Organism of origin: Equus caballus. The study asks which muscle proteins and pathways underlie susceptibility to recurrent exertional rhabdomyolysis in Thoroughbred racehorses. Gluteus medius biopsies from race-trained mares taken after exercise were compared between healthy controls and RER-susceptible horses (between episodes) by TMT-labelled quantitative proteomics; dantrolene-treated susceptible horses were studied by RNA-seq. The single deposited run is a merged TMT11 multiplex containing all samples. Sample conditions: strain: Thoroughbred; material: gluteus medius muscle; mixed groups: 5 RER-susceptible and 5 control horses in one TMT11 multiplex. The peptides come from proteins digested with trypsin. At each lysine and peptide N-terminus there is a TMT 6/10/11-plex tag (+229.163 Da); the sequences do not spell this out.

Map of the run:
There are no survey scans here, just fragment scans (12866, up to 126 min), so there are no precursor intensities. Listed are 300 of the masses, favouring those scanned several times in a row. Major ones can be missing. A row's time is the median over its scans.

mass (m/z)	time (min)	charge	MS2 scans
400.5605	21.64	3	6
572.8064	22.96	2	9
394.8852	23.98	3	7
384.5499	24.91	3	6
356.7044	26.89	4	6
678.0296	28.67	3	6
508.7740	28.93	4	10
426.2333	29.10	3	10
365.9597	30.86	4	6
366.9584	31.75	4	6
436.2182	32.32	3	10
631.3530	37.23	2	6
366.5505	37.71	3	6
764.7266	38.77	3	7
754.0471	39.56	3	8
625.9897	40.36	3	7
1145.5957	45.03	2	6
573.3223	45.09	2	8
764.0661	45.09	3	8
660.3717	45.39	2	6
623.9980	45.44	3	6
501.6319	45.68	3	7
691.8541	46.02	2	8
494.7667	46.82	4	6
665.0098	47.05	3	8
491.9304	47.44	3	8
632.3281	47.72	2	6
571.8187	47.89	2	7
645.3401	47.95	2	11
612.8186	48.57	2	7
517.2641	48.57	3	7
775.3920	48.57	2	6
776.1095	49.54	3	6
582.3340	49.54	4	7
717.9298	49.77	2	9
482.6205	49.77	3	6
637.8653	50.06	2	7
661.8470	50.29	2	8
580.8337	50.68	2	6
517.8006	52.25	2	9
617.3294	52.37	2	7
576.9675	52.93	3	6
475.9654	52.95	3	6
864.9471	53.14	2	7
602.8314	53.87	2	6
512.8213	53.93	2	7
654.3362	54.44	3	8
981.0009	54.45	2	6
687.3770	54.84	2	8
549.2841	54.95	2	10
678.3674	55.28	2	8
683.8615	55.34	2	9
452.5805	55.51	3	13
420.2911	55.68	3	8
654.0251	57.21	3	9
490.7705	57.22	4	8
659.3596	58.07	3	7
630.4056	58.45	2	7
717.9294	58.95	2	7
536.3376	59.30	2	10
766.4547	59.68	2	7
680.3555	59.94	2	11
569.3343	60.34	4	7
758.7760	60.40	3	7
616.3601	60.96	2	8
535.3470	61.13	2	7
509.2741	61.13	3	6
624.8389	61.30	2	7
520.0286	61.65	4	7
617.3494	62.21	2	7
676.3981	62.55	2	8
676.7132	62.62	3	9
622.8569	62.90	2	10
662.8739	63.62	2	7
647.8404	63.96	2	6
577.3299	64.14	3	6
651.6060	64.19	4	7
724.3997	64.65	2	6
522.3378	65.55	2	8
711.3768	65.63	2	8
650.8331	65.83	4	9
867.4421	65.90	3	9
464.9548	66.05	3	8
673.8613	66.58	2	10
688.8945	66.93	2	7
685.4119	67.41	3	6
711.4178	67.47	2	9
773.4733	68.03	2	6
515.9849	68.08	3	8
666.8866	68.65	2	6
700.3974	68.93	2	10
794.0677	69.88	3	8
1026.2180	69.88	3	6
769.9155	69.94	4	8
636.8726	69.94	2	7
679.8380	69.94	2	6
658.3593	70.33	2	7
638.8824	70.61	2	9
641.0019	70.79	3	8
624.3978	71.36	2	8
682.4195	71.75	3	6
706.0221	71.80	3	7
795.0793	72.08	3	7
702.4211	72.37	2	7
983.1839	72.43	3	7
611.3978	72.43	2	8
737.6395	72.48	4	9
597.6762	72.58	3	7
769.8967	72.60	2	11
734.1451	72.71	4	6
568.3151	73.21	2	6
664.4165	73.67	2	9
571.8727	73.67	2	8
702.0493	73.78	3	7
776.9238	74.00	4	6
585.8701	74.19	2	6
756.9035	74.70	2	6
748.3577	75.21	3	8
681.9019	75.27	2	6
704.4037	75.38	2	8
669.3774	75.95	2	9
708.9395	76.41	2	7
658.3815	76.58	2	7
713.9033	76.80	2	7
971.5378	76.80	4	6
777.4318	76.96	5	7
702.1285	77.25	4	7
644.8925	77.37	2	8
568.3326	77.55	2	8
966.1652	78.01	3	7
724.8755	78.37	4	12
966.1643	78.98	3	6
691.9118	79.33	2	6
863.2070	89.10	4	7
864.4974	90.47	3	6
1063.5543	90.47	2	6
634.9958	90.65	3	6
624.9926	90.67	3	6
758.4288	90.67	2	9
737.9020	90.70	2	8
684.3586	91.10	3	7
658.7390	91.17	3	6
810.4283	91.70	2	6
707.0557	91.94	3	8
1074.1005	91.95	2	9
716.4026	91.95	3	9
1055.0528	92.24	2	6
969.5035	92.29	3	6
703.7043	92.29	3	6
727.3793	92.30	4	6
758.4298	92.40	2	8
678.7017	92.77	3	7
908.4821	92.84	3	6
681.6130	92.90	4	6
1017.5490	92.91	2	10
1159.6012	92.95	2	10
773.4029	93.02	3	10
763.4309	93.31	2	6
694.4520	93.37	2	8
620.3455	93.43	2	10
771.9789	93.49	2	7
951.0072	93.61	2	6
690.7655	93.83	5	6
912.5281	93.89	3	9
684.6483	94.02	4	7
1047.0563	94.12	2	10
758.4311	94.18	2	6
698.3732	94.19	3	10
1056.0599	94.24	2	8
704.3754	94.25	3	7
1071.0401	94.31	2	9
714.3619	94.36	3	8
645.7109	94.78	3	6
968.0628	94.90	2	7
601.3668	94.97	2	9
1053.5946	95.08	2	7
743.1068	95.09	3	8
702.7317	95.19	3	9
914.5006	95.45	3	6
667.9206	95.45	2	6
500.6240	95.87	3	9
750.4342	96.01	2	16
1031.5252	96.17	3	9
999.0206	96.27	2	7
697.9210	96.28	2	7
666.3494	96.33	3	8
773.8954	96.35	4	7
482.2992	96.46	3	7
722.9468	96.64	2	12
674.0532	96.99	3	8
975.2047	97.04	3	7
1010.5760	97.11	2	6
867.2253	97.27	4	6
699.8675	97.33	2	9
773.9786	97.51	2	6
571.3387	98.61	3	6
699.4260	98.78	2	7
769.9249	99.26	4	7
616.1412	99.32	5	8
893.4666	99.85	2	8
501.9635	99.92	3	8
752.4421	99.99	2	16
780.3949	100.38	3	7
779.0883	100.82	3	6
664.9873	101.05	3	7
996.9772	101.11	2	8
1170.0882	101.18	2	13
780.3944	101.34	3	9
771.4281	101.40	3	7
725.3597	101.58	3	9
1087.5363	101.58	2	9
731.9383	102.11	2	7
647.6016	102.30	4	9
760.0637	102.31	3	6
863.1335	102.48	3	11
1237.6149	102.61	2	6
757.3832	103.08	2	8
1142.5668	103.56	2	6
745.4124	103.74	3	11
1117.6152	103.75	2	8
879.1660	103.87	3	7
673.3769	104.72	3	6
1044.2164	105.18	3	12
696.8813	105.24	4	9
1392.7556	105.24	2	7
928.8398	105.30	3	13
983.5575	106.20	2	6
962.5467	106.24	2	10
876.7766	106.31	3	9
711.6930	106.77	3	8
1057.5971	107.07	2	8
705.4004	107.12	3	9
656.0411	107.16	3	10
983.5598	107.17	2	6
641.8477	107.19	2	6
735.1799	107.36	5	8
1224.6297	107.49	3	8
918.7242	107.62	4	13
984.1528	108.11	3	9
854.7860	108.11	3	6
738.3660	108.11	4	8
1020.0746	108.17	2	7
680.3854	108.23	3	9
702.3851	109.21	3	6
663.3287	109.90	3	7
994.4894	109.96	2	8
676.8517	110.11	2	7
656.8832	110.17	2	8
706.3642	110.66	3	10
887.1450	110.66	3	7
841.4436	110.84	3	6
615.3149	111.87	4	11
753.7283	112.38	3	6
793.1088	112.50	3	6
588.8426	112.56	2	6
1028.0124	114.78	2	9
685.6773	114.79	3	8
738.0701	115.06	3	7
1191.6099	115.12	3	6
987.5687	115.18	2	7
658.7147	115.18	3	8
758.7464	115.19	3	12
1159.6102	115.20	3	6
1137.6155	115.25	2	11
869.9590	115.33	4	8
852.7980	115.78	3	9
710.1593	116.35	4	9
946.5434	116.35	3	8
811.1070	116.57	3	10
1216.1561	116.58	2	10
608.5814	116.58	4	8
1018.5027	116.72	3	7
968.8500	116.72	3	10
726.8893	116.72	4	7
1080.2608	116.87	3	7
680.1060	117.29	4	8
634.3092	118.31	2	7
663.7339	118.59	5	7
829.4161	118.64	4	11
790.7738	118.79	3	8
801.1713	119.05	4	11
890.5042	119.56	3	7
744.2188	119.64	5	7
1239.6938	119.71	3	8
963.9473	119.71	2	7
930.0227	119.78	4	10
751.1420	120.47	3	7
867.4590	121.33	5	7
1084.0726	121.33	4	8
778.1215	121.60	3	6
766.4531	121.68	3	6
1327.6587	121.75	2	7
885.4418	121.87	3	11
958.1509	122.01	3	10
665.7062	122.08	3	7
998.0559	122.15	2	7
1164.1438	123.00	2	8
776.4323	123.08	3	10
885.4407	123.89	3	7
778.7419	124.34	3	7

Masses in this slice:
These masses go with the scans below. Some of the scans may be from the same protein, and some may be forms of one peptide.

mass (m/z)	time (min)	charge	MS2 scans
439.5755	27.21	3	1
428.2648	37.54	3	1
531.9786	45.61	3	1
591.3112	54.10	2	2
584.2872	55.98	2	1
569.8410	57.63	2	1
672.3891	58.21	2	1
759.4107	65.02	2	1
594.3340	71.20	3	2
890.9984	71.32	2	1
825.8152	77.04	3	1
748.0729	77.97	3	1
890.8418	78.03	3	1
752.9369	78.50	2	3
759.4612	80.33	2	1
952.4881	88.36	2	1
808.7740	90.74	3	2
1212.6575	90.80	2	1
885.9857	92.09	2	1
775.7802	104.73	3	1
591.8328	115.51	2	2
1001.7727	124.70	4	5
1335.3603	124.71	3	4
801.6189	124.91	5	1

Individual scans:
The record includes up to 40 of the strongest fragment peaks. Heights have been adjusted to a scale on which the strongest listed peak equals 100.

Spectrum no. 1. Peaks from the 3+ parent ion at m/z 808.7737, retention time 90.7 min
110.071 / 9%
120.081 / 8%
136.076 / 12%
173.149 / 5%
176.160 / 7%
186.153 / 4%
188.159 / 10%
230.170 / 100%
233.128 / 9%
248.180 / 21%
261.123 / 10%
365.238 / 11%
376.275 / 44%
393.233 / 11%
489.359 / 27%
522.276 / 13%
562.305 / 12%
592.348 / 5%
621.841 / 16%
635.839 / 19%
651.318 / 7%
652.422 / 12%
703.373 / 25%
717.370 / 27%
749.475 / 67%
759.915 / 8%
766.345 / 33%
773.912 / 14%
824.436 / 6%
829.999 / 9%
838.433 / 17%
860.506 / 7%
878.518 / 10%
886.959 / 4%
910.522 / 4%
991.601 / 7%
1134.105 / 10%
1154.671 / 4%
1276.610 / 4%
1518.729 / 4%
Fragment ions:
910.522,y8
393.233,b1 +Y
522.276,b2 +E
635.839,b9^2
365.238,a1
110.071,imm(H)
136.076,imm(Y)
230.170,intact tag
Top candidate: YETAHSRPVMLSPRQGLPR
Probability: 60%
Protein: RING-type E3 ubiquitin transferase (MIB2, F7BZN4), if the peptide is right

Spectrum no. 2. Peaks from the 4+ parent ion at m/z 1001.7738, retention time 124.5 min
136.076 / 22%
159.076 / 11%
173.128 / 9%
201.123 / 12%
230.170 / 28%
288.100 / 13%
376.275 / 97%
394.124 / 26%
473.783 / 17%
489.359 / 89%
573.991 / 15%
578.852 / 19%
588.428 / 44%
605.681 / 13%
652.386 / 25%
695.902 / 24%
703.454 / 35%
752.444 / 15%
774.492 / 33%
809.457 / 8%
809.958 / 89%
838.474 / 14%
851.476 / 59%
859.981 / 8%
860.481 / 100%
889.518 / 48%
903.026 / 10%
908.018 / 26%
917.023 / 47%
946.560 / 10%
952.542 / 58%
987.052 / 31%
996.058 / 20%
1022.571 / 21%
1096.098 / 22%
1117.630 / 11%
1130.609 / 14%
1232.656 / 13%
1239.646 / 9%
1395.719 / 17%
Fragment ions:
376.275,y1 +K
489.359,y2 +L
588.428,y3 +V
703.454,y4 +D
774.492,y5 +A
889.518,y6 +D
1117.630,y8 +DI
1232.656,y9 +D
1395.719,y10 +Y
946.560,b4
473.783,b4^2
578.852,b6^2 +PI
652.386,b7^2 +F
695.902,b8^2 +S
752.444,b9^2 +L
809.958,b10^2 +D
860.481,b11^2 +T
917.023,b12^2 +I
952.542,b13^2 +A
996.058,b14^2 +S
1096.098,b16^2 +AE
851.476,b11-18^2
908.018,b12-18^2
987.052,b14-18^2
1022.571,b15-18^2
1130.609,b17-18^2
1239.646,b19-18^2
159.076,internal-AS
173.128,internal-SL-28
201.123,internal-SL
394.124,internal-YDD
136.076,imm(Y)
230.170,intact tag
Top candidate: TEEKPIFSLDTIASAESMSIYDDIDADVLK
Probability: 99%
Protein: ATP synthase subunit gamma (ATP5F1C, A0A3Q2HP00)

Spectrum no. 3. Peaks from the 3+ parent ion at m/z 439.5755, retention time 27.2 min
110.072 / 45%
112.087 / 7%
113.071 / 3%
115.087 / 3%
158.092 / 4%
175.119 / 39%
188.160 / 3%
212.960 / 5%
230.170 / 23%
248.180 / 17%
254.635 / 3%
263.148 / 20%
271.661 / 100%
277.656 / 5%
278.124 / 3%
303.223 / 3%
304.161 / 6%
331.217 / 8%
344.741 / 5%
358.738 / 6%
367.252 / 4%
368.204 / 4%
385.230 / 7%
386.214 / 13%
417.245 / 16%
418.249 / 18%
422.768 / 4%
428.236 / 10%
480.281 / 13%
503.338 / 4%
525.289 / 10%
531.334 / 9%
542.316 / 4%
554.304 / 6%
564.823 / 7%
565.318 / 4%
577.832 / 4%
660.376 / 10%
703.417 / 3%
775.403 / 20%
Fragment ions:
175.119,y1 +R
542.316,y4 +PNR
271.661,y4^2
331.217,b1 +T
418.249,b2 +S
531.334,b3 +L
660.376,b4 +E
775.403,b5 +D
158.092,y1-17
428.236,y3-17
525.289,y4-17
263.148,y4-17^2
303.223,a1
503.338,a3
368.204,internal-PNR
112.087,imm(R-17)
230.170,intact tag
Top candidate: TSLEDPNRR
Probability: 99%
Protein: Phosphorylase b kinase regulatory subunit (PHKB, A0A3Q2HJD6)

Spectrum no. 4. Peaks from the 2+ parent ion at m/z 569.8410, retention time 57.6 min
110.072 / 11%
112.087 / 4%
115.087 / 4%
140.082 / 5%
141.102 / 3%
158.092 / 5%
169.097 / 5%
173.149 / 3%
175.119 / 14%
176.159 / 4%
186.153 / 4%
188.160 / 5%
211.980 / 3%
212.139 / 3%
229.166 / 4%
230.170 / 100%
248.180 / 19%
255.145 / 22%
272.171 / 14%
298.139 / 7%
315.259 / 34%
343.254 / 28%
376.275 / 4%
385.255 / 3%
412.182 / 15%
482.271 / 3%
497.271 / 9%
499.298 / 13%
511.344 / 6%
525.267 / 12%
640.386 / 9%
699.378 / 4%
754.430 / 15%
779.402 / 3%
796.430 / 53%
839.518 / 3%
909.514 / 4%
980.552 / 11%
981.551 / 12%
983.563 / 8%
Fragment ions:
175.119,y1 +R
272.171,y2 +P
385.255,y3 +L
499.298,y4 +N
699.378,y6 +AE
796.430,y7 +P
343.254,b1 +I
511.344,b3 +PA
640.386,b4 +E
754.430,b5 +N
158.092,y1-17
255.145,y2-17
482.271,y4-17
779.402,y7-17
315.259,a1
141.102,internal-PA-28
169.097,internal-PA
298.139,internal-PAE
412.182,internal-PAEN
525.267,internal-PAENL
112.087,imm(R-17)
230.170,intact tag
Top candidate: IPAENLPR
Probability: 99%
Protein: NAD-dependent protein deacylase sirtuin-5, mitochondrial (SIRT5, A0A9L0T6A9)

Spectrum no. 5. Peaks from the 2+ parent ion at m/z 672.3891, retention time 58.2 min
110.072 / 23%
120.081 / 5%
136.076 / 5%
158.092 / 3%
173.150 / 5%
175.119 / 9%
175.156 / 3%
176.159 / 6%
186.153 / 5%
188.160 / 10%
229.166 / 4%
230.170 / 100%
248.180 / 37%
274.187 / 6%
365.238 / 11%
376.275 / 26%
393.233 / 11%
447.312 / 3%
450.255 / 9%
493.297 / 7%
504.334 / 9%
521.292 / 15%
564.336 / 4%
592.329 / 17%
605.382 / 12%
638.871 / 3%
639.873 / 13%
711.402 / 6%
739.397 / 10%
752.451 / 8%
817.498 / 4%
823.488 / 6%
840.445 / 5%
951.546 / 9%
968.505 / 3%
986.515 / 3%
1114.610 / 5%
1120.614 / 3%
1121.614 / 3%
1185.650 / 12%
Fragment ions:
376.275,y1 +K
504.334,y2 +Q
605.382,y3 +T
752.451,y4 +F
823.488,y5 +A
951.546,y7 +GA
393.233,b1 +Y
450.255,b2 +G
521.292,b3 +A
592.329,b4 +A
739.397,b5 +F
840.445,b6 +T
968.505,b7 +Q
365.238,a1
493.297,a3
564.336,a4
711.402,a5
120.081,imm(F)
136.076,imm(Y)
230.170,intact tag
Top candidate: YGAAFTQK
Probability: 99%
Protein: Phosphorylase b kinase regulatory subunit (PHKB, A0A3Q2HJD6)

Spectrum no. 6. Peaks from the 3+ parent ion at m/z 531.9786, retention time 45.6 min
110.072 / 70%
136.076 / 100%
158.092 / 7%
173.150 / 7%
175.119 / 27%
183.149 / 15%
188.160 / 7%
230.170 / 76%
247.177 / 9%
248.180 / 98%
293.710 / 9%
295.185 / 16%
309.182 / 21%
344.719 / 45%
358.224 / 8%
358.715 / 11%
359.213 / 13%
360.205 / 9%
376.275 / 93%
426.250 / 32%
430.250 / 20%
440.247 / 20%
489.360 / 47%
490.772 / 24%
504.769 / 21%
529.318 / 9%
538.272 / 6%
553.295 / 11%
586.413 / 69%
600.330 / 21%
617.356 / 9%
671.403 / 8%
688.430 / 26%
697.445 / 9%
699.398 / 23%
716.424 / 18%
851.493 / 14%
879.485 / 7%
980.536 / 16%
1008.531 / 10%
Fragment ions:
376.275,y1 +K
489.360,y2 +L
586.413,y3 +P
293.710,y3^2
617.356,b4
309.182,b4^2
716.424,b5 +V
358.715,b5^2
879.485,b6 +Y
440.247,b6^2
1008.531,b7 +E
504.769,b7^2
553.295,b8^2 +P
697.445,y4-18
600.330,b4-17
699.398,b5-17
688.430,a5
851.493,a6
980.536,a7
136.076,imm(Y)
230.170,intact tag
Top candidate: RSGSVYEPLK
Probability: 99%
Protein: Phosphorylase b kinase regulatory subunit (PHKB, A0A3Q2HJD6)

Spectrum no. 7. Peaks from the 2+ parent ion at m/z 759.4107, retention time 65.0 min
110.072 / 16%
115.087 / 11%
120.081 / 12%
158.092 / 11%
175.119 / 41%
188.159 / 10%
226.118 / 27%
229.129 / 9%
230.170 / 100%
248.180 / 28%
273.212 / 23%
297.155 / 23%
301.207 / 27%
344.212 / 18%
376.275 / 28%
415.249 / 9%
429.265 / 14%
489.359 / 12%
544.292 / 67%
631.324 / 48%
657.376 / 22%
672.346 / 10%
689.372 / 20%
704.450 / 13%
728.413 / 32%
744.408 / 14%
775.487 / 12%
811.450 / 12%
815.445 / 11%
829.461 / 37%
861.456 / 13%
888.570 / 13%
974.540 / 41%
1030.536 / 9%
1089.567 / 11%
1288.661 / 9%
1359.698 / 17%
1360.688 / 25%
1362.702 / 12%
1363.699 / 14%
Fragment ions:
175.119,y1 +R
689.372,y6
861.456,y8 +AT
974.540,y9 +L
1089.567,y10 +D
301.207,b1 +A
429.265,b2 +Q
544.292,b3 +D
657.376,b4 +L
728.413,b5 +A
829.461,b6 +T
158.092,y1-17
229.129,y2-17
672.346,y6-17
811.450,b6-18
273.212,a1
226.118,internal-PQ
297.155,internal-PQA
120.081,imm(F)
230.170,intact tag
Top candidate: AQDLATPQAFAR
Probability: 99%
Protein: NAD-dependent protein deacylase sirtuin-5, mitochondrial (SIRT5, A0A9L0T6A9)
Likely also present: NATDIASQIK (2+), giving y1 376.275, b2 415.249, y2 489.359, b4 631.324, y4 704.450, b5 744.408, y5 775.487, b6 815.445, y6 888.570, b8 1030.536

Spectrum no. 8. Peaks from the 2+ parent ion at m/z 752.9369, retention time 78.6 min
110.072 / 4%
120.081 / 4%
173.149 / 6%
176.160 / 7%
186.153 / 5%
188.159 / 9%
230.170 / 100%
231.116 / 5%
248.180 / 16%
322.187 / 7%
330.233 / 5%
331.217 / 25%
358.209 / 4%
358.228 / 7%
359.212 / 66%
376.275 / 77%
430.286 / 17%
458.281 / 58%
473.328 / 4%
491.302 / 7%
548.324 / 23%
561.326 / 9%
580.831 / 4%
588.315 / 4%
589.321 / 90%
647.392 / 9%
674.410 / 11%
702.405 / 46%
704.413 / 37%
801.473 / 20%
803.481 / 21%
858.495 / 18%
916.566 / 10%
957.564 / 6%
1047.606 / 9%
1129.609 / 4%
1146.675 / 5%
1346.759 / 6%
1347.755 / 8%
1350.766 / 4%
Fragment ions:
376.275,y1 +K
491.302,y2 +D
548.324,y3 +G
647.392,y4 +V
704.413,y5 +G
803.481,y6 +V
916.566,y7 +I
1047.606,y8 +M
1146.675,y9 +V
359.212,b1 +E
458.281,b2 +V
589.321,b3 +M
702.405,b4 +I
801.473,b5 +V
858.495,b6 +G
957.564,b7 +V
1129.609,b9 +GD
331.217,a1
430.286,a2
561.326,a3
674.410,a4
231.116,internal-VM
230.170,intact tag
Top candidate: EVMIVGVGDK
Probability: 99%
Protein: ATP synthase subunit gamma (ATP5F1C, A0A3Q2HP00)

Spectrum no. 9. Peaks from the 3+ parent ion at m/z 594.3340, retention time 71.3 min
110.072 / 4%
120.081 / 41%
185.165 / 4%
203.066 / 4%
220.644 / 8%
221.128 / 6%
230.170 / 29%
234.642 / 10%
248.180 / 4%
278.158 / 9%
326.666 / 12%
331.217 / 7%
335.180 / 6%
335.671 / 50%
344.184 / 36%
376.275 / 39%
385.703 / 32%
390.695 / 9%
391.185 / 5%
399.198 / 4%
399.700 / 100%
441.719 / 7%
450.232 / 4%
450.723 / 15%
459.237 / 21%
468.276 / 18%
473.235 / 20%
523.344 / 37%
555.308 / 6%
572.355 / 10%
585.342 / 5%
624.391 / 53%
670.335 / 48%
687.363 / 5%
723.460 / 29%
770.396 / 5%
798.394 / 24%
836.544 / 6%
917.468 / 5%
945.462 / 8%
Fragment ions:
376.275,y1 +K
523.344,y2 +F
624.391,y3 +T
723.460,y4 +V
836.544,y5 +L
331.217,b1 +T
468.276,b2 +H
234.642,b2^2
555.308,b3 +S
278.158,b3^2
670.335,b4 +D
335.671,b4^2
798.394,b5 +Q
399.700,b5^2
945.462,b6 +F
473.235,b6^2
326.666,b4-18^2
390.695,b5-18^2
391.185,b5-17^2
770.396,a5
917.468,a6
203.066,internal-SD
110.072,imm(H)
120.081,imm(F)
230.170,intact tag
Top candidate: THSDQFLVTFK
Probability: 99%
Protein: ATP synthase subunit gamma (ATP5F1C, A0A3Q2HP00)

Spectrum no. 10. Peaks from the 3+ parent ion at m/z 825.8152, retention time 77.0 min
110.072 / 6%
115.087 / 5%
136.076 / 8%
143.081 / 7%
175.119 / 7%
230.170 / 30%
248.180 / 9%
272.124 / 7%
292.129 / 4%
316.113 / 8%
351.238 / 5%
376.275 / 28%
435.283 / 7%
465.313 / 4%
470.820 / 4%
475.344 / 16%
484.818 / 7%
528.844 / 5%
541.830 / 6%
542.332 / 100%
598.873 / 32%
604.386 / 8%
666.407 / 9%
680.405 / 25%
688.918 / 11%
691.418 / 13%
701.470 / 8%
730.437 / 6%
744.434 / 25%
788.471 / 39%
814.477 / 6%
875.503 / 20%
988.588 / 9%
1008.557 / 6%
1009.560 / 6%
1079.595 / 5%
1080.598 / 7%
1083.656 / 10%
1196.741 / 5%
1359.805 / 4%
Fragment ions:
376.275,y1 +K
475.344,y2 +V
604.386,y3 +E
691.418,y4 +S
788.471,y5 +P
875.503,y6 +S
988.588,y7 +L
701.470,b2 +NK
351.238,b2^2
435.283,b4^2 +PA
484.818,b5^2 +V
1083.656,b6 +D
542.332,b6^2
1196.741,b7 +L
598.873,b7^2
1359.805,b8 +Y
680.405,b8^2
744.434,b9^2 +Q
272.124,internal-SPS
292.129,internal-YQ
136.076,imm(Y)
230.170,intact tag
Top candidate: NKPAVDLYQLSPSEVK
Probability: 99%
Protein: Phosphorylase b kinase regulatory subunit (PHKB, A0A3Q2HJD6)

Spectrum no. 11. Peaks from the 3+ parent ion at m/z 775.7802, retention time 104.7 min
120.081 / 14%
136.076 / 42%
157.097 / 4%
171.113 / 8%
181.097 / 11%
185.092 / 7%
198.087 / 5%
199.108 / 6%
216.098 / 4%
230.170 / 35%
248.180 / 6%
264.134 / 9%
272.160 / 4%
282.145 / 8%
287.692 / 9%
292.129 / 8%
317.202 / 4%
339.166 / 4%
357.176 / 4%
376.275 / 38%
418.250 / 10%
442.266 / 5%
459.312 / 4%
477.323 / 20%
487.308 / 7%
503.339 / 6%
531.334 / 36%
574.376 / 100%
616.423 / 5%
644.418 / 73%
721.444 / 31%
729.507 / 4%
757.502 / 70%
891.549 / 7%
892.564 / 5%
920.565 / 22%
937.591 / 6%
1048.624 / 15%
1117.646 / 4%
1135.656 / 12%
Fragment ions:
376.275,y1 +K
477.323,y2 +T
574.376,y3 +P
287.692,y3^2
721.444,y4 +F
891.549,y6 +GL
317.202,b1 +S
418.250,b2 +T
531.334,b3 +L
644.418,b4 +L
757.502,b5 +L
920.565,b6 +Y
1048.624,b7 +Q
1135.656,b8 +S
459.312,y2-18
1117.646,b8-18
503.339,a3
616.423,a4
729.507,a5
892.564,a6
157.097,internal-SP-28
171.113,internal-GL
181.097,internal-PT-18
185.092,internal-SP
198.087,internal-QS-18
199.108,internal-PT
216.098,internal-QS
264.134,internal-YQ-28
272.160,internal-TGL
292.129,internal-YQ
357.176,internal-PTTG
120.081,imm(F)
136.076,imm(Y)
230.170,intact tag
Top candidate: STLLLYQSPTTGLFPTK
Probability: 99%
Protein: Phosphorylase b kinase regulatory subunit (PHKB, A0A3Q2HJD6)

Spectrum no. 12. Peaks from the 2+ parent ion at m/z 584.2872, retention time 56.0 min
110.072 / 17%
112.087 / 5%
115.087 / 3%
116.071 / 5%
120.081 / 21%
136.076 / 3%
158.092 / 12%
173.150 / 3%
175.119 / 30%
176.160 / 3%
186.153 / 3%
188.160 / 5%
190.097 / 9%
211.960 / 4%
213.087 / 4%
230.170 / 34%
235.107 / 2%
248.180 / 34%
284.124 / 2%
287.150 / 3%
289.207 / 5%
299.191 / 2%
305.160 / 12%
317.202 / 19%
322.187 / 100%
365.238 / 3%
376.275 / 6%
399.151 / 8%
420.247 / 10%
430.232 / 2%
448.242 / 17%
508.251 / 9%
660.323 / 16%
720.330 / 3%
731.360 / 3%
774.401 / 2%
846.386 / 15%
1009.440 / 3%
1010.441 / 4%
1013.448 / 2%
Fragment ions:
175.119,y1 +R
322.187,y2 +F
508.251,y4 +AD
720.330,y6 +PD
317.202,b1 +S
448.242,b2 +M
660.323,b4 +PD
731.360,b5 +A
846.386,b6 +D
158.092,y1-17
305.160,y2-17
430.232,b2-18
289.207,a1
420.247,a2
213.087,internal-PD
284.124,internal-PDA
399.151,internal-PDAD
112.087,imm(R-17)
120.081,imm(F)
230.170,intact tag
Top candidate: SMPDADFR
Probability: 99%
Protein: Dihydropteridine reductase (QDPR, A0A9L0RIL5)

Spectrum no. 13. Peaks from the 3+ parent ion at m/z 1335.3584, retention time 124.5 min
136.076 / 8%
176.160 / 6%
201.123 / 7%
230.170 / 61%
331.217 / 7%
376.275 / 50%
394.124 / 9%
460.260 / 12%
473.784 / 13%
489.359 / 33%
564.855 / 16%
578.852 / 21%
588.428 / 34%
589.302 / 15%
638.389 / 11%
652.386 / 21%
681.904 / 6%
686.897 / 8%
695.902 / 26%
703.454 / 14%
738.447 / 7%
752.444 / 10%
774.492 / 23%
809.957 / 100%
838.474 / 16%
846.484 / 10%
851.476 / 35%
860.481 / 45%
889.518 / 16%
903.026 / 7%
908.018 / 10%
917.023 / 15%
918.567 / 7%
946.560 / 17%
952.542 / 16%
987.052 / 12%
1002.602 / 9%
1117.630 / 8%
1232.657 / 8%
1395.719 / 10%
The same neutral mass as scan 2, in a different charge state and at about the same time. Shared peaks include that scan's y2, y3, y4, y5, y6, y8, y9 and y10.
Fragment ions:
376.275,y1 +K
489.359,y2 +L
588.428,y3 +V
703.454,y4 +D
774.492,y5 +A
889.518,y6 +D
1002.602,y7 +I
1117.630,y8 +D
1232.657,y9 +D
1395.719,y10 +Y
331.217,b1 +T
460.260,b2 +E
589.302,b3 +E
946.560,b4 +K
473.784,b4^2
578.852,b6^2 +PI
652.386,b7^2 +F
695.902,b8^2 +S
752.444,b9^2 +L
809.957,b10^2 +D
860.481,b11^2 +T
917.023,b12^2 +I
952.542,b13^2 +A
686.897,b8-18^2
851.476,b11-18^2
908.018,b12-18^2
987.052,b14-18^2
918.567,a4
201.123,internal-SL
394.124,internal-YDD
136.076,imm(Y)
230.170,intact tag
Top candidate: TEEKPIFSLDTIASAESMSIYDDIDADVLK
Probability: 99%
Protein: ATP synthase subunit gamma (ATP5F1C, A0A3Q2HP00)

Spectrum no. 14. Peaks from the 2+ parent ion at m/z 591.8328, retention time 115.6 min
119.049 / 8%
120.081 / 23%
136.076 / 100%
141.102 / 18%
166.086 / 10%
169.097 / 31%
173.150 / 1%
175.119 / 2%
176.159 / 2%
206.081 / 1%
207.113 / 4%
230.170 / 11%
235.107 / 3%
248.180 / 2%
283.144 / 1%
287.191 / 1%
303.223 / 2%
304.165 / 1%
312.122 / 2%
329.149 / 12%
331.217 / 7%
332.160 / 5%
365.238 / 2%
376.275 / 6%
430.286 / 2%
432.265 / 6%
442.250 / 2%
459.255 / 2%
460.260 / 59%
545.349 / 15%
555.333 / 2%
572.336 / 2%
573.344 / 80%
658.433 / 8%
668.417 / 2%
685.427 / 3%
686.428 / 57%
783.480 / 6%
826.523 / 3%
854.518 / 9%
Fragment ions:
166.086,y1 +F
329.149,y2 +Y
331.217,b1 +T
460.260,b2 +E
573.344,b3 +L
686.428,b4 +I
783.480,b5 +P
854.518,b6 +A
442.250,b2-18
555.333,b3-18
668.417,b4-18
303.223,a1
432.265,a2
545.349,a3
658.433,a4
826.523,a6
141.102,internal-PA-28
169.097,internal-PA
207.113,internal-AY-28
235.107,internal-AY
332.160,internal-PAY
120.081,imm(F)
136.076,imm(Y)
230.170,intact tag
Top candidate: TELIPAYF
Probability: 99%
Protein: Dihydropteridine reductase (QDPR, A0A9L0RIL5)

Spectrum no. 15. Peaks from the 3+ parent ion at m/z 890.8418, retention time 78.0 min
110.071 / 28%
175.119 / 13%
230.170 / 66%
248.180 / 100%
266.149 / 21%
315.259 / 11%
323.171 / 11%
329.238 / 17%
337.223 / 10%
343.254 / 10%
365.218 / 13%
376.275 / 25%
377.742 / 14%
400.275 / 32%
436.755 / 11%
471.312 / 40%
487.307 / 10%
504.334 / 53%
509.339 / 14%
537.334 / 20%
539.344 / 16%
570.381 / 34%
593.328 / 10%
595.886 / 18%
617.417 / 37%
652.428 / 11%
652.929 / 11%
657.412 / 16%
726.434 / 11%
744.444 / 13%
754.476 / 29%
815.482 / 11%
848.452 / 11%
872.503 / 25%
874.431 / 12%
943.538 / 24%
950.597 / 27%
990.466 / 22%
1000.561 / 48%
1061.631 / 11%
Fragment ions:
376.275,y1 +K
504.334,y2 +Q
617.417,y3 +I
754.476,y4 +H
377.742,y4^2
950.597,y6 +PV
329.238,b1 +V
400.275,b2 +A
471.312,b3 +A
570.381,b4 +V
657.412,b5 +S
744.444,b6 +S
815.482,b7 +A
872.503,b8 +G
943.538,b9 +A
1000.561,b10 +G
487.307,y2-17
1061.631,y7-17
726.434,b6-18
266.149,internal-PPA
323.171,internal-AGPP
365.218,internal-PPAV
593.328,internal-PPAVLD
110.071,imm(H)
230.170,intact tag
Top candidate: VAAVSSAGAGPPAVLDQPVHIQK
Probability: 99%
Protein: Myosin-binding protein H (MYBPH, F6VIP2)

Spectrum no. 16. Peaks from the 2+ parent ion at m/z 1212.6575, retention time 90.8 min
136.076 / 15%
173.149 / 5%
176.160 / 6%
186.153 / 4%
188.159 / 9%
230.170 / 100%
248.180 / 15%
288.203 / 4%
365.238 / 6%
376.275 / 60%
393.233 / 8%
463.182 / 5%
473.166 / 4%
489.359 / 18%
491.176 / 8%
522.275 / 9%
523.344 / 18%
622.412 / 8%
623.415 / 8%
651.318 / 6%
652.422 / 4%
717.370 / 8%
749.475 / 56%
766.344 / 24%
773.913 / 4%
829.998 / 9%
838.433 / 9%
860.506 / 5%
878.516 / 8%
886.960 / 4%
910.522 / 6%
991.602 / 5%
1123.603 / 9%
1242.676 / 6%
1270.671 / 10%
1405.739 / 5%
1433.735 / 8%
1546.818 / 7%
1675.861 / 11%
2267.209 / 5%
Fragment ions:
910.522,y8
393.233,b1 +Y
522.275,b2 +E
1270.671,b9
365.238,a1
1242.676,a9
136.076,imm(Y)
230.170,intact tag
Top candidate: YETAHSRPVMLSPRQGLPR
Probability: 60%
Protein: RING-type E3 ubiquitin transferase (MIB2, F7BZN4), if the peptide is right

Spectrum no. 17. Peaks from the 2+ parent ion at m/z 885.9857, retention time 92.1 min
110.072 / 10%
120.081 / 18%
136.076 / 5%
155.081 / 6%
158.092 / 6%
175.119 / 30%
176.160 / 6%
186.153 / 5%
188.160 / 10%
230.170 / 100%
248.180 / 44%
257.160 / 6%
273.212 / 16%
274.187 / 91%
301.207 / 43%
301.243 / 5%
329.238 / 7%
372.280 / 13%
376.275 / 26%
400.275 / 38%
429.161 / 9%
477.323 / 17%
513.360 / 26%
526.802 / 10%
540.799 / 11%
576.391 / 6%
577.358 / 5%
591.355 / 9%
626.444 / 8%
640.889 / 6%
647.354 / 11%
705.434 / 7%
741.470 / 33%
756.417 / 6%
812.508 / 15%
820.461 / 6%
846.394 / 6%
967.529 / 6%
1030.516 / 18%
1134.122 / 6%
Fragment ions:
175.119,y1 +R
274.187,y2 +V
846.394,y8
1030.516,y10 +AL
301.207,b1 +A
400.275,b2 +V
513.360,b3 +L
626.444,b4 +L
741.470,b5 +D
812.508,b6 +A
158.092,y1-17
257.160,y2-17
273.212,a1
372.280,a2
429.161,internal-PSED
230.170,intact tag
Top candidate: AVLLDALGSPSEDVR
Probability: 99%
Protein: Cullin associated and neddylation dissociated 2 (putative) (CAND2, A0A3Q2HDN1)

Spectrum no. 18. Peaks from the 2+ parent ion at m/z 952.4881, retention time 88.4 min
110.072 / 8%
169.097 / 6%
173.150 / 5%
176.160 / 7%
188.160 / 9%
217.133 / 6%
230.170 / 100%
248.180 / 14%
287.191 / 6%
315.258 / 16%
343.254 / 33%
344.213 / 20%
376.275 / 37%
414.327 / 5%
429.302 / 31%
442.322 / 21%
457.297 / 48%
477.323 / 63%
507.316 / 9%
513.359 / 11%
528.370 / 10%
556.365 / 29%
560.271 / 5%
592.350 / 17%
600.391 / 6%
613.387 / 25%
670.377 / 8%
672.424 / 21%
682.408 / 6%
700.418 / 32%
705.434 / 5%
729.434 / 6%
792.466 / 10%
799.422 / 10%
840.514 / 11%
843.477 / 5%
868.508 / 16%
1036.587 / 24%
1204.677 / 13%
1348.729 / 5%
Fragment ions:
376.275,y1 +K
507.316,y2 +M
670.377,y3 +Y
799.422,y4 +E
343.254,b1 +L
442.322,b2 +V
513.359,b3 +A
600.391,b4 +S
729.434,b5 +E
843.477,b6 +N
315.258,a1
414.327,a2
230.170,intact tag
Top candidate: LVASENFDEYMK
Probability: 99%
Protein: Fatty acid binding protein 4 (FABP4, A0A3Q2L425)
Likely also present: GGLVGSPAPFSIDTK (2+), giving b2 344.213, b3 457.297, y2 477.323, b4 556.365, y3 592.350, b5 613.387, b6 700.418, y4 705.434, y5 792.466, b8 868.508, y7 1036.587, y9 1204.677, y11 1348.729

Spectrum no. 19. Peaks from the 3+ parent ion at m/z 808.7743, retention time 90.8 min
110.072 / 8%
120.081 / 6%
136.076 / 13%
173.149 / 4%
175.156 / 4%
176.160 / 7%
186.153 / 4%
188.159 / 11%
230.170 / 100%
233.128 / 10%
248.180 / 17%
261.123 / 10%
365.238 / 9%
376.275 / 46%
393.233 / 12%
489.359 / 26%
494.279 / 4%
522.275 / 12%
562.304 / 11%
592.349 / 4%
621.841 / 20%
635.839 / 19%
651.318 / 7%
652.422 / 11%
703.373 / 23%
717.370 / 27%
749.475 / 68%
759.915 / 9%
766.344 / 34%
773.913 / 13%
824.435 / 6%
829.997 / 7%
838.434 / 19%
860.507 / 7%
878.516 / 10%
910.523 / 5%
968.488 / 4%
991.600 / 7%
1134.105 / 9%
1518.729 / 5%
Fragment ions:
910.523,y8
393.233,b1 +Y
522.275,b2 +E
635.839,b9^2
365.238,a1
494.279,a2
110.072,imm(H)
136.076,imm(Y)
230.170,intact tag
Top candidate: YETAHSRPVMLSPRQGLPR
Probability: 60%
Protein: RING-type E3 ubiquitin transferase (MIB2, F7BZN4), if the peptide is right

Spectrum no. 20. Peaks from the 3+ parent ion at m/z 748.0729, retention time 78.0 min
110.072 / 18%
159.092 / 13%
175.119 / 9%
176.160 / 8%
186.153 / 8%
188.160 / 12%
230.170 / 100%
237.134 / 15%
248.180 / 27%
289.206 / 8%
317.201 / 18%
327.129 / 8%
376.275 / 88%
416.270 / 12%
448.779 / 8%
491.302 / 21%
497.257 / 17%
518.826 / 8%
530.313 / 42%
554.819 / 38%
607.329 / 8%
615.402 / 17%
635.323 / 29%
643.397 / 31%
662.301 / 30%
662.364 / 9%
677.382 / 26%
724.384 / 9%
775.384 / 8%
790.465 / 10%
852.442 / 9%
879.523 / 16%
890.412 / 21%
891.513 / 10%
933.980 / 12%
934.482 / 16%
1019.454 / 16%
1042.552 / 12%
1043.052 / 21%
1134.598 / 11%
Fragment ions:
376.275,y1 +K
491.302,y2 +D
677.382,y3 +W
790.465,y4 +L
891.513,y5 +T
1134.598,y7 +NE
317.201,b1 +S
416.270,b2 +V
530.313,b3 +N
643.397,b4 +L
448.779,b6^2 +PR
554.819,b8^2 +PD
933.980,b14^2
879.523,b6-17
289.206,a1
615.402,a4
327.129,internal-PDN
159.092,imm(W)
230.170,intact tag
934.482,b14^2 iso1
Top candidate: SVNLPRPDNETLWDK
Probability: 99%
Protein: Phosphorylase b kinase regulatory subunit (PHKB, A0A3Q2HJD6)

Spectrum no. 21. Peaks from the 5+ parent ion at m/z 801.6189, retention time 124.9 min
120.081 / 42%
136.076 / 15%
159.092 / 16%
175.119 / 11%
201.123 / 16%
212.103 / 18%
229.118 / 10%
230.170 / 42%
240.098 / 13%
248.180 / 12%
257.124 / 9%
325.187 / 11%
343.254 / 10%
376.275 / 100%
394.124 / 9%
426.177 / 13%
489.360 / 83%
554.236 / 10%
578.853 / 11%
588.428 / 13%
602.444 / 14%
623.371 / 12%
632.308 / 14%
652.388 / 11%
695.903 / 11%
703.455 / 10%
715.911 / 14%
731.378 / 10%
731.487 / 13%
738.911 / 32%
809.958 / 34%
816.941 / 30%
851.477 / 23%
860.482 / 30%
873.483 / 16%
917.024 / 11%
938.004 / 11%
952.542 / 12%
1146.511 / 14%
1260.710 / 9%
Same neutral mass as scan 13, at another charge and at about the same time. Recurring here: that scan's b10^2, b11^2, b12^2, b13^2, y1, y2, y3 and y4.
Fragment ions:
376.275,y1 +K
489.360,y2 +L
588.428,y3 +V
703.455,y4 +D
578.853,b6^2
652.388,b7^2 +F
695.903,b8^2 +S
809.958,b10^2 +LD
860.482,b11^2 +T
917.024,b12^2 +I
952.542,b13^2 +A
851.477,b11-18^2
201.123,internal-SL
229.118,internal-LD
394.124,internal-YDD
120.081,imm(F)
136.076,imm(Y)
230.170,intact tag
Top candidate: TEEKPIFSLDTIASAESMSIYDDIDADVLK
Probability: 90%
Protein: ATP synthase subunit gamma (ATP5F1C, A0A3Q2HP00)

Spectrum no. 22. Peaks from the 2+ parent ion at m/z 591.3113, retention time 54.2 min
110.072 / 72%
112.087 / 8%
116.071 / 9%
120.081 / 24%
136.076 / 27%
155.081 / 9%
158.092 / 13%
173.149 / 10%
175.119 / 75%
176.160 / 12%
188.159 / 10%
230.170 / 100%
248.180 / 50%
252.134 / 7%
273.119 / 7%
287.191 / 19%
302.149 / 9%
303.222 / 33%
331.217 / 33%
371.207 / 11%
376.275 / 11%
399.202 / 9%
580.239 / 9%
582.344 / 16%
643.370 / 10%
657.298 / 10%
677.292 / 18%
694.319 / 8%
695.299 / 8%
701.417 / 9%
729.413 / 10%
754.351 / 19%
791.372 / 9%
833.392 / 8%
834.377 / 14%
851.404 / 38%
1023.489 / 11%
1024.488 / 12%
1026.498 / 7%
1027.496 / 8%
Fragment ions:
175.119,y1 +R
657.298,y5
754.351,y6 +P
851.404,y7 +P
331.217,b1 +T
582.344,b4 +PPG
729.413,b5 +F
158.092,y1-17
273.119,y2-17
833.392,y7-18
834.377,y7-17
303.222,a1
701.417,a5
155.081,internal-PG
252.134,internal-PPG
302.149,internal-PGF
399.202,internal-PPGF
580.239,internal-PGFYD
677.292,internal-PPGFYD
112.087,imm(R-17)
120.081,imm(F)
136.076,imm(Y)
230.170,intact tag
Top candidate: TPPGFYDR
Probability: 99%
Protein: Phosphorylase b kinase regulatory subunit (PHKB, A0A3Q2HJD6)

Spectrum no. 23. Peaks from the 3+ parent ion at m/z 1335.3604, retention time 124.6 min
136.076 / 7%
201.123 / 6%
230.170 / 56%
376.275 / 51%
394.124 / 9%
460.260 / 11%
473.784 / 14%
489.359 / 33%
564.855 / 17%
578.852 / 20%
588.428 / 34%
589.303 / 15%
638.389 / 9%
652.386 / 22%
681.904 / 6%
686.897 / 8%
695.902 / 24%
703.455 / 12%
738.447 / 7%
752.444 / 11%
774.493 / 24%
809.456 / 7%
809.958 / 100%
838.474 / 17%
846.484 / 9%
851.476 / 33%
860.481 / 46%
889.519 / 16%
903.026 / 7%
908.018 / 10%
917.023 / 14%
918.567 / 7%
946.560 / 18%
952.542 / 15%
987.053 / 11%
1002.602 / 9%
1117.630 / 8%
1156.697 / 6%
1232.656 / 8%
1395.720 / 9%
Same neutral mass as scan 21, in a different charge state and at about the same time. The peaks in common include that scan's b10^2, b11^2, b12^2, b13^2, y1, y2, y3 and y4.
Fragment ions:
376.275,y1 +K
489.359,y2 +L
588.428,y3 +V
703.455,y4 +D
774.493,y5 +A
889.519,y6 +D
1002.602,y7 +I
1117.630,y8 +D
1232.656,y9 +D
1395.720,y10 +Y
460.260,b2 +TE
589.303,b3 +E
946.560,b4 +K
473.784,b4^2
1156.697,b6 +PI
578.852,b6^2
652.386,b7^2 +F
695.902,b8^2 +S
752.444,b9^2 +L
809.958,b10^2 +D
860.481,b11^2 +T
917.023,b12^2 +I
952.542,b13^2 +A
686.897,b8-18^2
851.476,b11-18^2
908.018,b12-18^2
987.053,b14-18^2
918.567,a4
201.123,internal-SL
394.124,internal-YDD
136.076,imm(Y)
230.170,intact tag
Top candidate: TEEKPIFSLDTIASAESMSIYDDIDADVLK
Probability: 99%
Protein: ATP synthase subunit gamma (ATP5F1C, A0A3Q2HP00)

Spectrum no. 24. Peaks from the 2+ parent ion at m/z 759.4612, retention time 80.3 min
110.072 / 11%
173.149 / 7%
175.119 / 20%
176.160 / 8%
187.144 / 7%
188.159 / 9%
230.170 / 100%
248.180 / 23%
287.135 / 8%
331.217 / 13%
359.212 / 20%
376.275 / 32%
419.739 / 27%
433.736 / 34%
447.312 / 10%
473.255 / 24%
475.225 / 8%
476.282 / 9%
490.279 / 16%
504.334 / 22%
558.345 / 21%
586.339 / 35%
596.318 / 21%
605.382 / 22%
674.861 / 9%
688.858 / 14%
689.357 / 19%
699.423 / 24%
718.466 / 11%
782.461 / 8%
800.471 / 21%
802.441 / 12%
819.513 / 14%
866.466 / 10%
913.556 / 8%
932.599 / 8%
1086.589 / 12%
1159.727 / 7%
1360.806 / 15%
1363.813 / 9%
Fragment ions:
376.275,y1 +K
447.312,y2 +A
504.334,y3 +G
605.382,y4 +T
718.466,y5 +L
819.513,y6 +T
932.599,y7 +L
1159.727,y10 +GGL
359.212,b1 +E
473.255,b3 +GG
586.339,b4 +L
699.423,b5 +L
800.471,b6 +T
913.556,b7 +L
782.461,b6-18
331.217,a1
558.345,a4
230.170,intact tag
Top candidate: EGGLLTLTGAK
Probability: 99%
Protein: Dihydropteridine reductase (QDPR, A0A9L0TBN8)

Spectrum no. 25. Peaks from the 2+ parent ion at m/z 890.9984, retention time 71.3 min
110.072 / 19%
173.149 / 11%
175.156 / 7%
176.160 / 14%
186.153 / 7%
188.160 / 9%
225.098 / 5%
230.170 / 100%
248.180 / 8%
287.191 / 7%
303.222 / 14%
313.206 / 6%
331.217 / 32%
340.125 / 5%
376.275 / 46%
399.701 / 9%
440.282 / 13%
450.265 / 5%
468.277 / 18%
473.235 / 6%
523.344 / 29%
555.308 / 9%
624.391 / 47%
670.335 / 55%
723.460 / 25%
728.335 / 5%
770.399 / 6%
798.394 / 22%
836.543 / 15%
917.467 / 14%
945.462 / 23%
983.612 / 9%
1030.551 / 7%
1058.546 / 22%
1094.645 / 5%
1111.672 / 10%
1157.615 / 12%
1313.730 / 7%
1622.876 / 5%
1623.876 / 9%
Same neutral mass as scan 9, at another charge and at about the same time. Shared peaks include scan 9's b5^2, b6, b6^2, y1, y2, y3, y4 and y5.
Fragment ions:
376.275,y1 +K
523.344,y2 +F
624.391,y3 +T
723.460,y4 +V
836.543,y5 +L
983.612,y6 +F
1111.672,y7 +Q
1313.730,y9 +SD
331.217,b1 +T
468.277,b2 +H
555.308,b3 +S
670.335,b4 +D
798.394,b5 +Q
399.701,b5^2
945.462,b6 +F
473.235,b6^2
1058.546,b7 +L
1157.615,b8 +V
1094.645,y7-17
450.265,b2-18
303.222,a1
440.282,a2
770.399,a5
917.467,a6
1030.551,a7
225.098,internal-HS
340.125,internal-HSD
110.072,imm(H)
230.170,intact tag
Top candidate: THSDQFLVTFK
Probability: 99%
Protein: ATP synthase subunit gamma (ATP5F1C, A0A3Q2HP00)

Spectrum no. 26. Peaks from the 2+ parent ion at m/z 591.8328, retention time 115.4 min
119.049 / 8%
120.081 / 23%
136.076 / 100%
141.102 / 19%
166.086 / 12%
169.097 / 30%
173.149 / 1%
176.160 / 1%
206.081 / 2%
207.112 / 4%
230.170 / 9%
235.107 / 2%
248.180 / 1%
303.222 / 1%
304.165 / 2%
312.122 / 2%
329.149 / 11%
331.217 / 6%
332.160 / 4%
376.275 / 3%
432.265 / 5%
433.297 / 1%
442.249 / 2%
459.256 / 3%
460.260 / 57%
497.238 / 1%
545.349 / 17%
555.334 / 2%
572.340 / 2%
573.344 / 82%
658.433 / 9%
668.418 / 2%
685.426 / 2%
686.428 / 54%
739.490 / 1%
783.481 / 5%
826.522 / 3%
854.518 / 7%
Same precursor as scan 14 and at about the same time. Shared peaks include scan 14's b1, b2, b3, b4, b5, b6, y1 and y2.
Fragment ions:
166.086,y1 +F
329.149,y2 +Y
497.238,y4 +PA
331.217,b1 +T
460.260,b2 +E
573.344,b3 +L
686.428,b4 +I
783.481,b5 +P
854.518,b6 +A
442.249,b2-18
555.334,b3-18
668.418,b4-18
303.222,a1
432.265,a2
545.349,a3
658.433,a4
826.522,a6
141.102,internal-PA-28
169.097,internal-PA
207.112,internal-AY-28
235.107,internal-AY
332.160,internal-PAY
120.081,imm(F)
136.076,imm(Y)
230.170,intact tag
Top candidate: TELIPAYF
Probability: 99%
Protein: Dihydropteridine reductase (QDPR, A0A9L0RIL5)

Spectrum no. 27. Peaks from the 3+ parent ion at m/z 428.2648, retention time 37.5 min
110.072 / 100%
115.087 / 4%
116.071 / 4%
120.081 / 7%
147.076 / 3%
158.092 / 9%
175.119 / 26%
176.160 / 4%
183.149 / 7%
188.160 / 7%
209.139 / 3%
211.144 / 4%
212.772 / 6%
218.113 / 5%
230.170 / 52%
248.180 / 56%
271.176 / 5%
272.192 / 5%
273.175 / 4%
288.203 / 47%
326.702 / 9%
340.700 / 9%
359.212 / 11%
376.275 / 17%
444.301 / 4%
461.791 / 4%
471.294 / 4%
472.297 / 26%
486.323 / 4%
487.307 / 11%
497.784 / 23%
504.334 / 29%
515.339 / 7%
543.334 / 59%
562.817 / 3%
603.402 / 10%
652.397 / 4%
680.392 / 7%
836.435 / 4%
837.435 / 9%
Fragment ions:
376.275,y1 +K
504.334,y2 +Q
603.402,y3 +V
359.212,b1 +E
472.297,b2 +L
543.334,b3 +A
680.392,b4 +H
340.700,b4^2
486.323,y2-18
487.307,y2-17
444.301,a2
515.339,a3
652.397,a4
110.072,imm(H)
230.170,intact tag
Top candidate: ELAHVQK
Probability: 99%
Protein: Myosin-binding protein H (MYBPH, F6VIP2)

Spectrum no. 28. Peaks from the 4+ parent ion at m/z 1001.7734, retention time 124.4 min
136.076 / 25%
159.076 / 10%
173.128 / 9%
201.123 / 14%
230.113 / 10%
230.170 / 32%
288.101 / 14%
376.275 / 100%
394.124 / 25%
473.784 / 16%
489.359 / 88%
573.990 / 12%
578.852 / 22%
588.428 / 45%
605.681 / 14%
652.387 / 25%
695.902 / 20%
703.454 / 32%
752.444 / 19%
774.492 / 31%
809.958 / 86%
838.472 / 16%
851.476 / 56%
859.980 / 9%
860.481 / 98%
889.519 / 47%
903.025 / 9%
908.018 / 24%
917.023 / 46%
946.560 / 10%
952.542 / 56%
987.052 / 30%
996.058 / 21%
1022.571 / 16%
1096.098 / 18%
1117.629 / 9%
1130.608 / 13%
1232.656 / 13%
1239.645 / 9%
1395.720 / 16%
The same precursor as scan 2 and at about the same time. Recurring here: that scan's y2, y3, y4, y5, y6, y8, y9 and y10.
Fragment ions:
376.275,y1 +K
489.359,y2 +L
588.428,y3 +V
703.454,y4 +D
774.492,y5 +A
889.519,y6 +D
1117.629,y8 +DI
1232.656,y9 +D
1395.720,y10 +Y
946.560,b4
473.784,b4^2
578.852,b6^2 +PI
652.387,b7^2 +F
695.902,b8^2 +S
752.444,b9^2 +L
809.958,b10^2 +D
860.481,b11^2 +T
917.023,b12^2 +I
952.542,b13^2 +A
996.058,b14^2 +S
1096.098,b16^2 +AE
851.476,b11-18^2
908.018,b12-18^2
987.052,b14-18^2
1022.571,b15-18^2
1130.608,b17-18^2
1239.645,b19-18^2
159.076,internal-AS
173.128,internal-SL-28
201.123,internal-SL
230.113,internal-ASA
394.124,internal-YDD
136.076,imm(Y)
230.170,intact tag
Top candidate: TEEKPIFSLDTIASAESMSIYDDIDADVLK
Probability: 99%
Protein: ATP synthase subunit gamma (ATP5F1C, A0A3Q2HP00)

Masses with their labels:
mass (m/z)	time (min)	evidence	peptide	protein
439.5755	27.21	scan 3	TSLEDPNRR	PHKB
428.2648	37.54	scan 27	ELAHVQK	MYBPH
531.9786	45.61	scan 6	RSGSVYEPLK	PHKB
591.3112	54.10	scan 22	TPPGFYDR	PHKB
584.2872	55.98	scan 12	SMPDADFR	QDPR
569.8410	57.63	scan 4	IPAENLPR	SIRT5
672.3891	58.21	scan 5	YGAAFTQK	PHKB
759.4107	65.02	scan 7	AQDLATPQAFAR	SIRT5
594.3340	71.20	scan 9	THSDQFLVTFK	ATP5F1C
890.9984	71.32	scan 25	THSDQFLVTFK	ATP5F1C
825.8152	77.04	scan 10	NKPAVDLYQLSPSEVK	PHKB
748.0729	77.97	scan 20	SVNLPRPDNETLWDK	PHKB
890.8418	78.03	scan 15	VAAVSSAGAGPPAVLDQPVHIQK	MYBPH
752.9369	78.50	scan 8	EVMIVGVGDK	ATP5F1C
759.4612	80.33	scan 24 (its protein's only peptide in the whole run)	EGGLLTLTGAK	QDPR (rests on one peptide)
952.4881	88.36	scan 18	LVASENFDEYMK	FABP4
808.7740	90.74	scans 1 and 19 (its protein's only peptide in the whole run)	YETAHSRPVMLSPRQGLPR (uncertain)	MIB2, if the peptide is right (rests on one peptide)
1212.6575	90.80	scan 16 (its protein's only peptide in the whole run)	YETAHSRPVMLSPRQGLPR (uncertain)	MIB2, if the peptide is right (rests on one peptide)
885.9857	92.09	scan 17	AVLLDALGSPSEDVR	CAND2
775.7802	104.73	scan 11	STLLLYQSPTTGLFPTK	PHKB
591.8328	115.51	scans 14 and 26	TELIPAYF	QDPR
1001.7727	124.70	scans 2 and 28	TEEKPIFSLDTIASAESMSIYDDIDADVLK	ATP5F1C
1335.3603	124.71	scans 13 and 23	TEEKPIFSLDTIASAESMSIYDDIDADVLK	ATP5F1C
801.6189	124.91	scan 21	TEEKPIFSLDTIASAESMSIYDDIDADVLK	ATP5F1C

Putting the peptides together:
- Scans 2, 8, 9, 13, 21, 23, 25 and 28: 3 peptides of ATP synthase subunit gamma (ATP5F1C, A0A3Q2HP00). These scans cover residues 167-176, 184-194 and 238-267 of its 338 residues.
- Scans 3, 5, 6, 10, 11, 20 and 22: 7 peptides of Phosphorylase b kinase regulatory subunit (PHKB, A0A3Q2HJD6). These scans cover residues 24-48, 58-74, 340-348, 784-791, 893-908 and 937-944 of its 1093 residues.
- Scans 4 and 7: 2 peptides of NAD-dependent protein deacylase sirtuin-5, mitochondrial (SIRT5, A0A9L0T6A9). These scans cover residues 82-93 and 199-206 of its 318 residues.
- Scans 12, 14 and 26: 2 peptides of Dihydropteridine reductase (QDPR, A0A9L0RIL5). These scans cover residues 174-181 and 218-225 of its 225 residues.
- Scans 15 and 27: 2 peptides of Myosin-binding protein H (MYBPH, F6VIP2). These scans cover residues 187-209 and 399-405 of its 519 residues.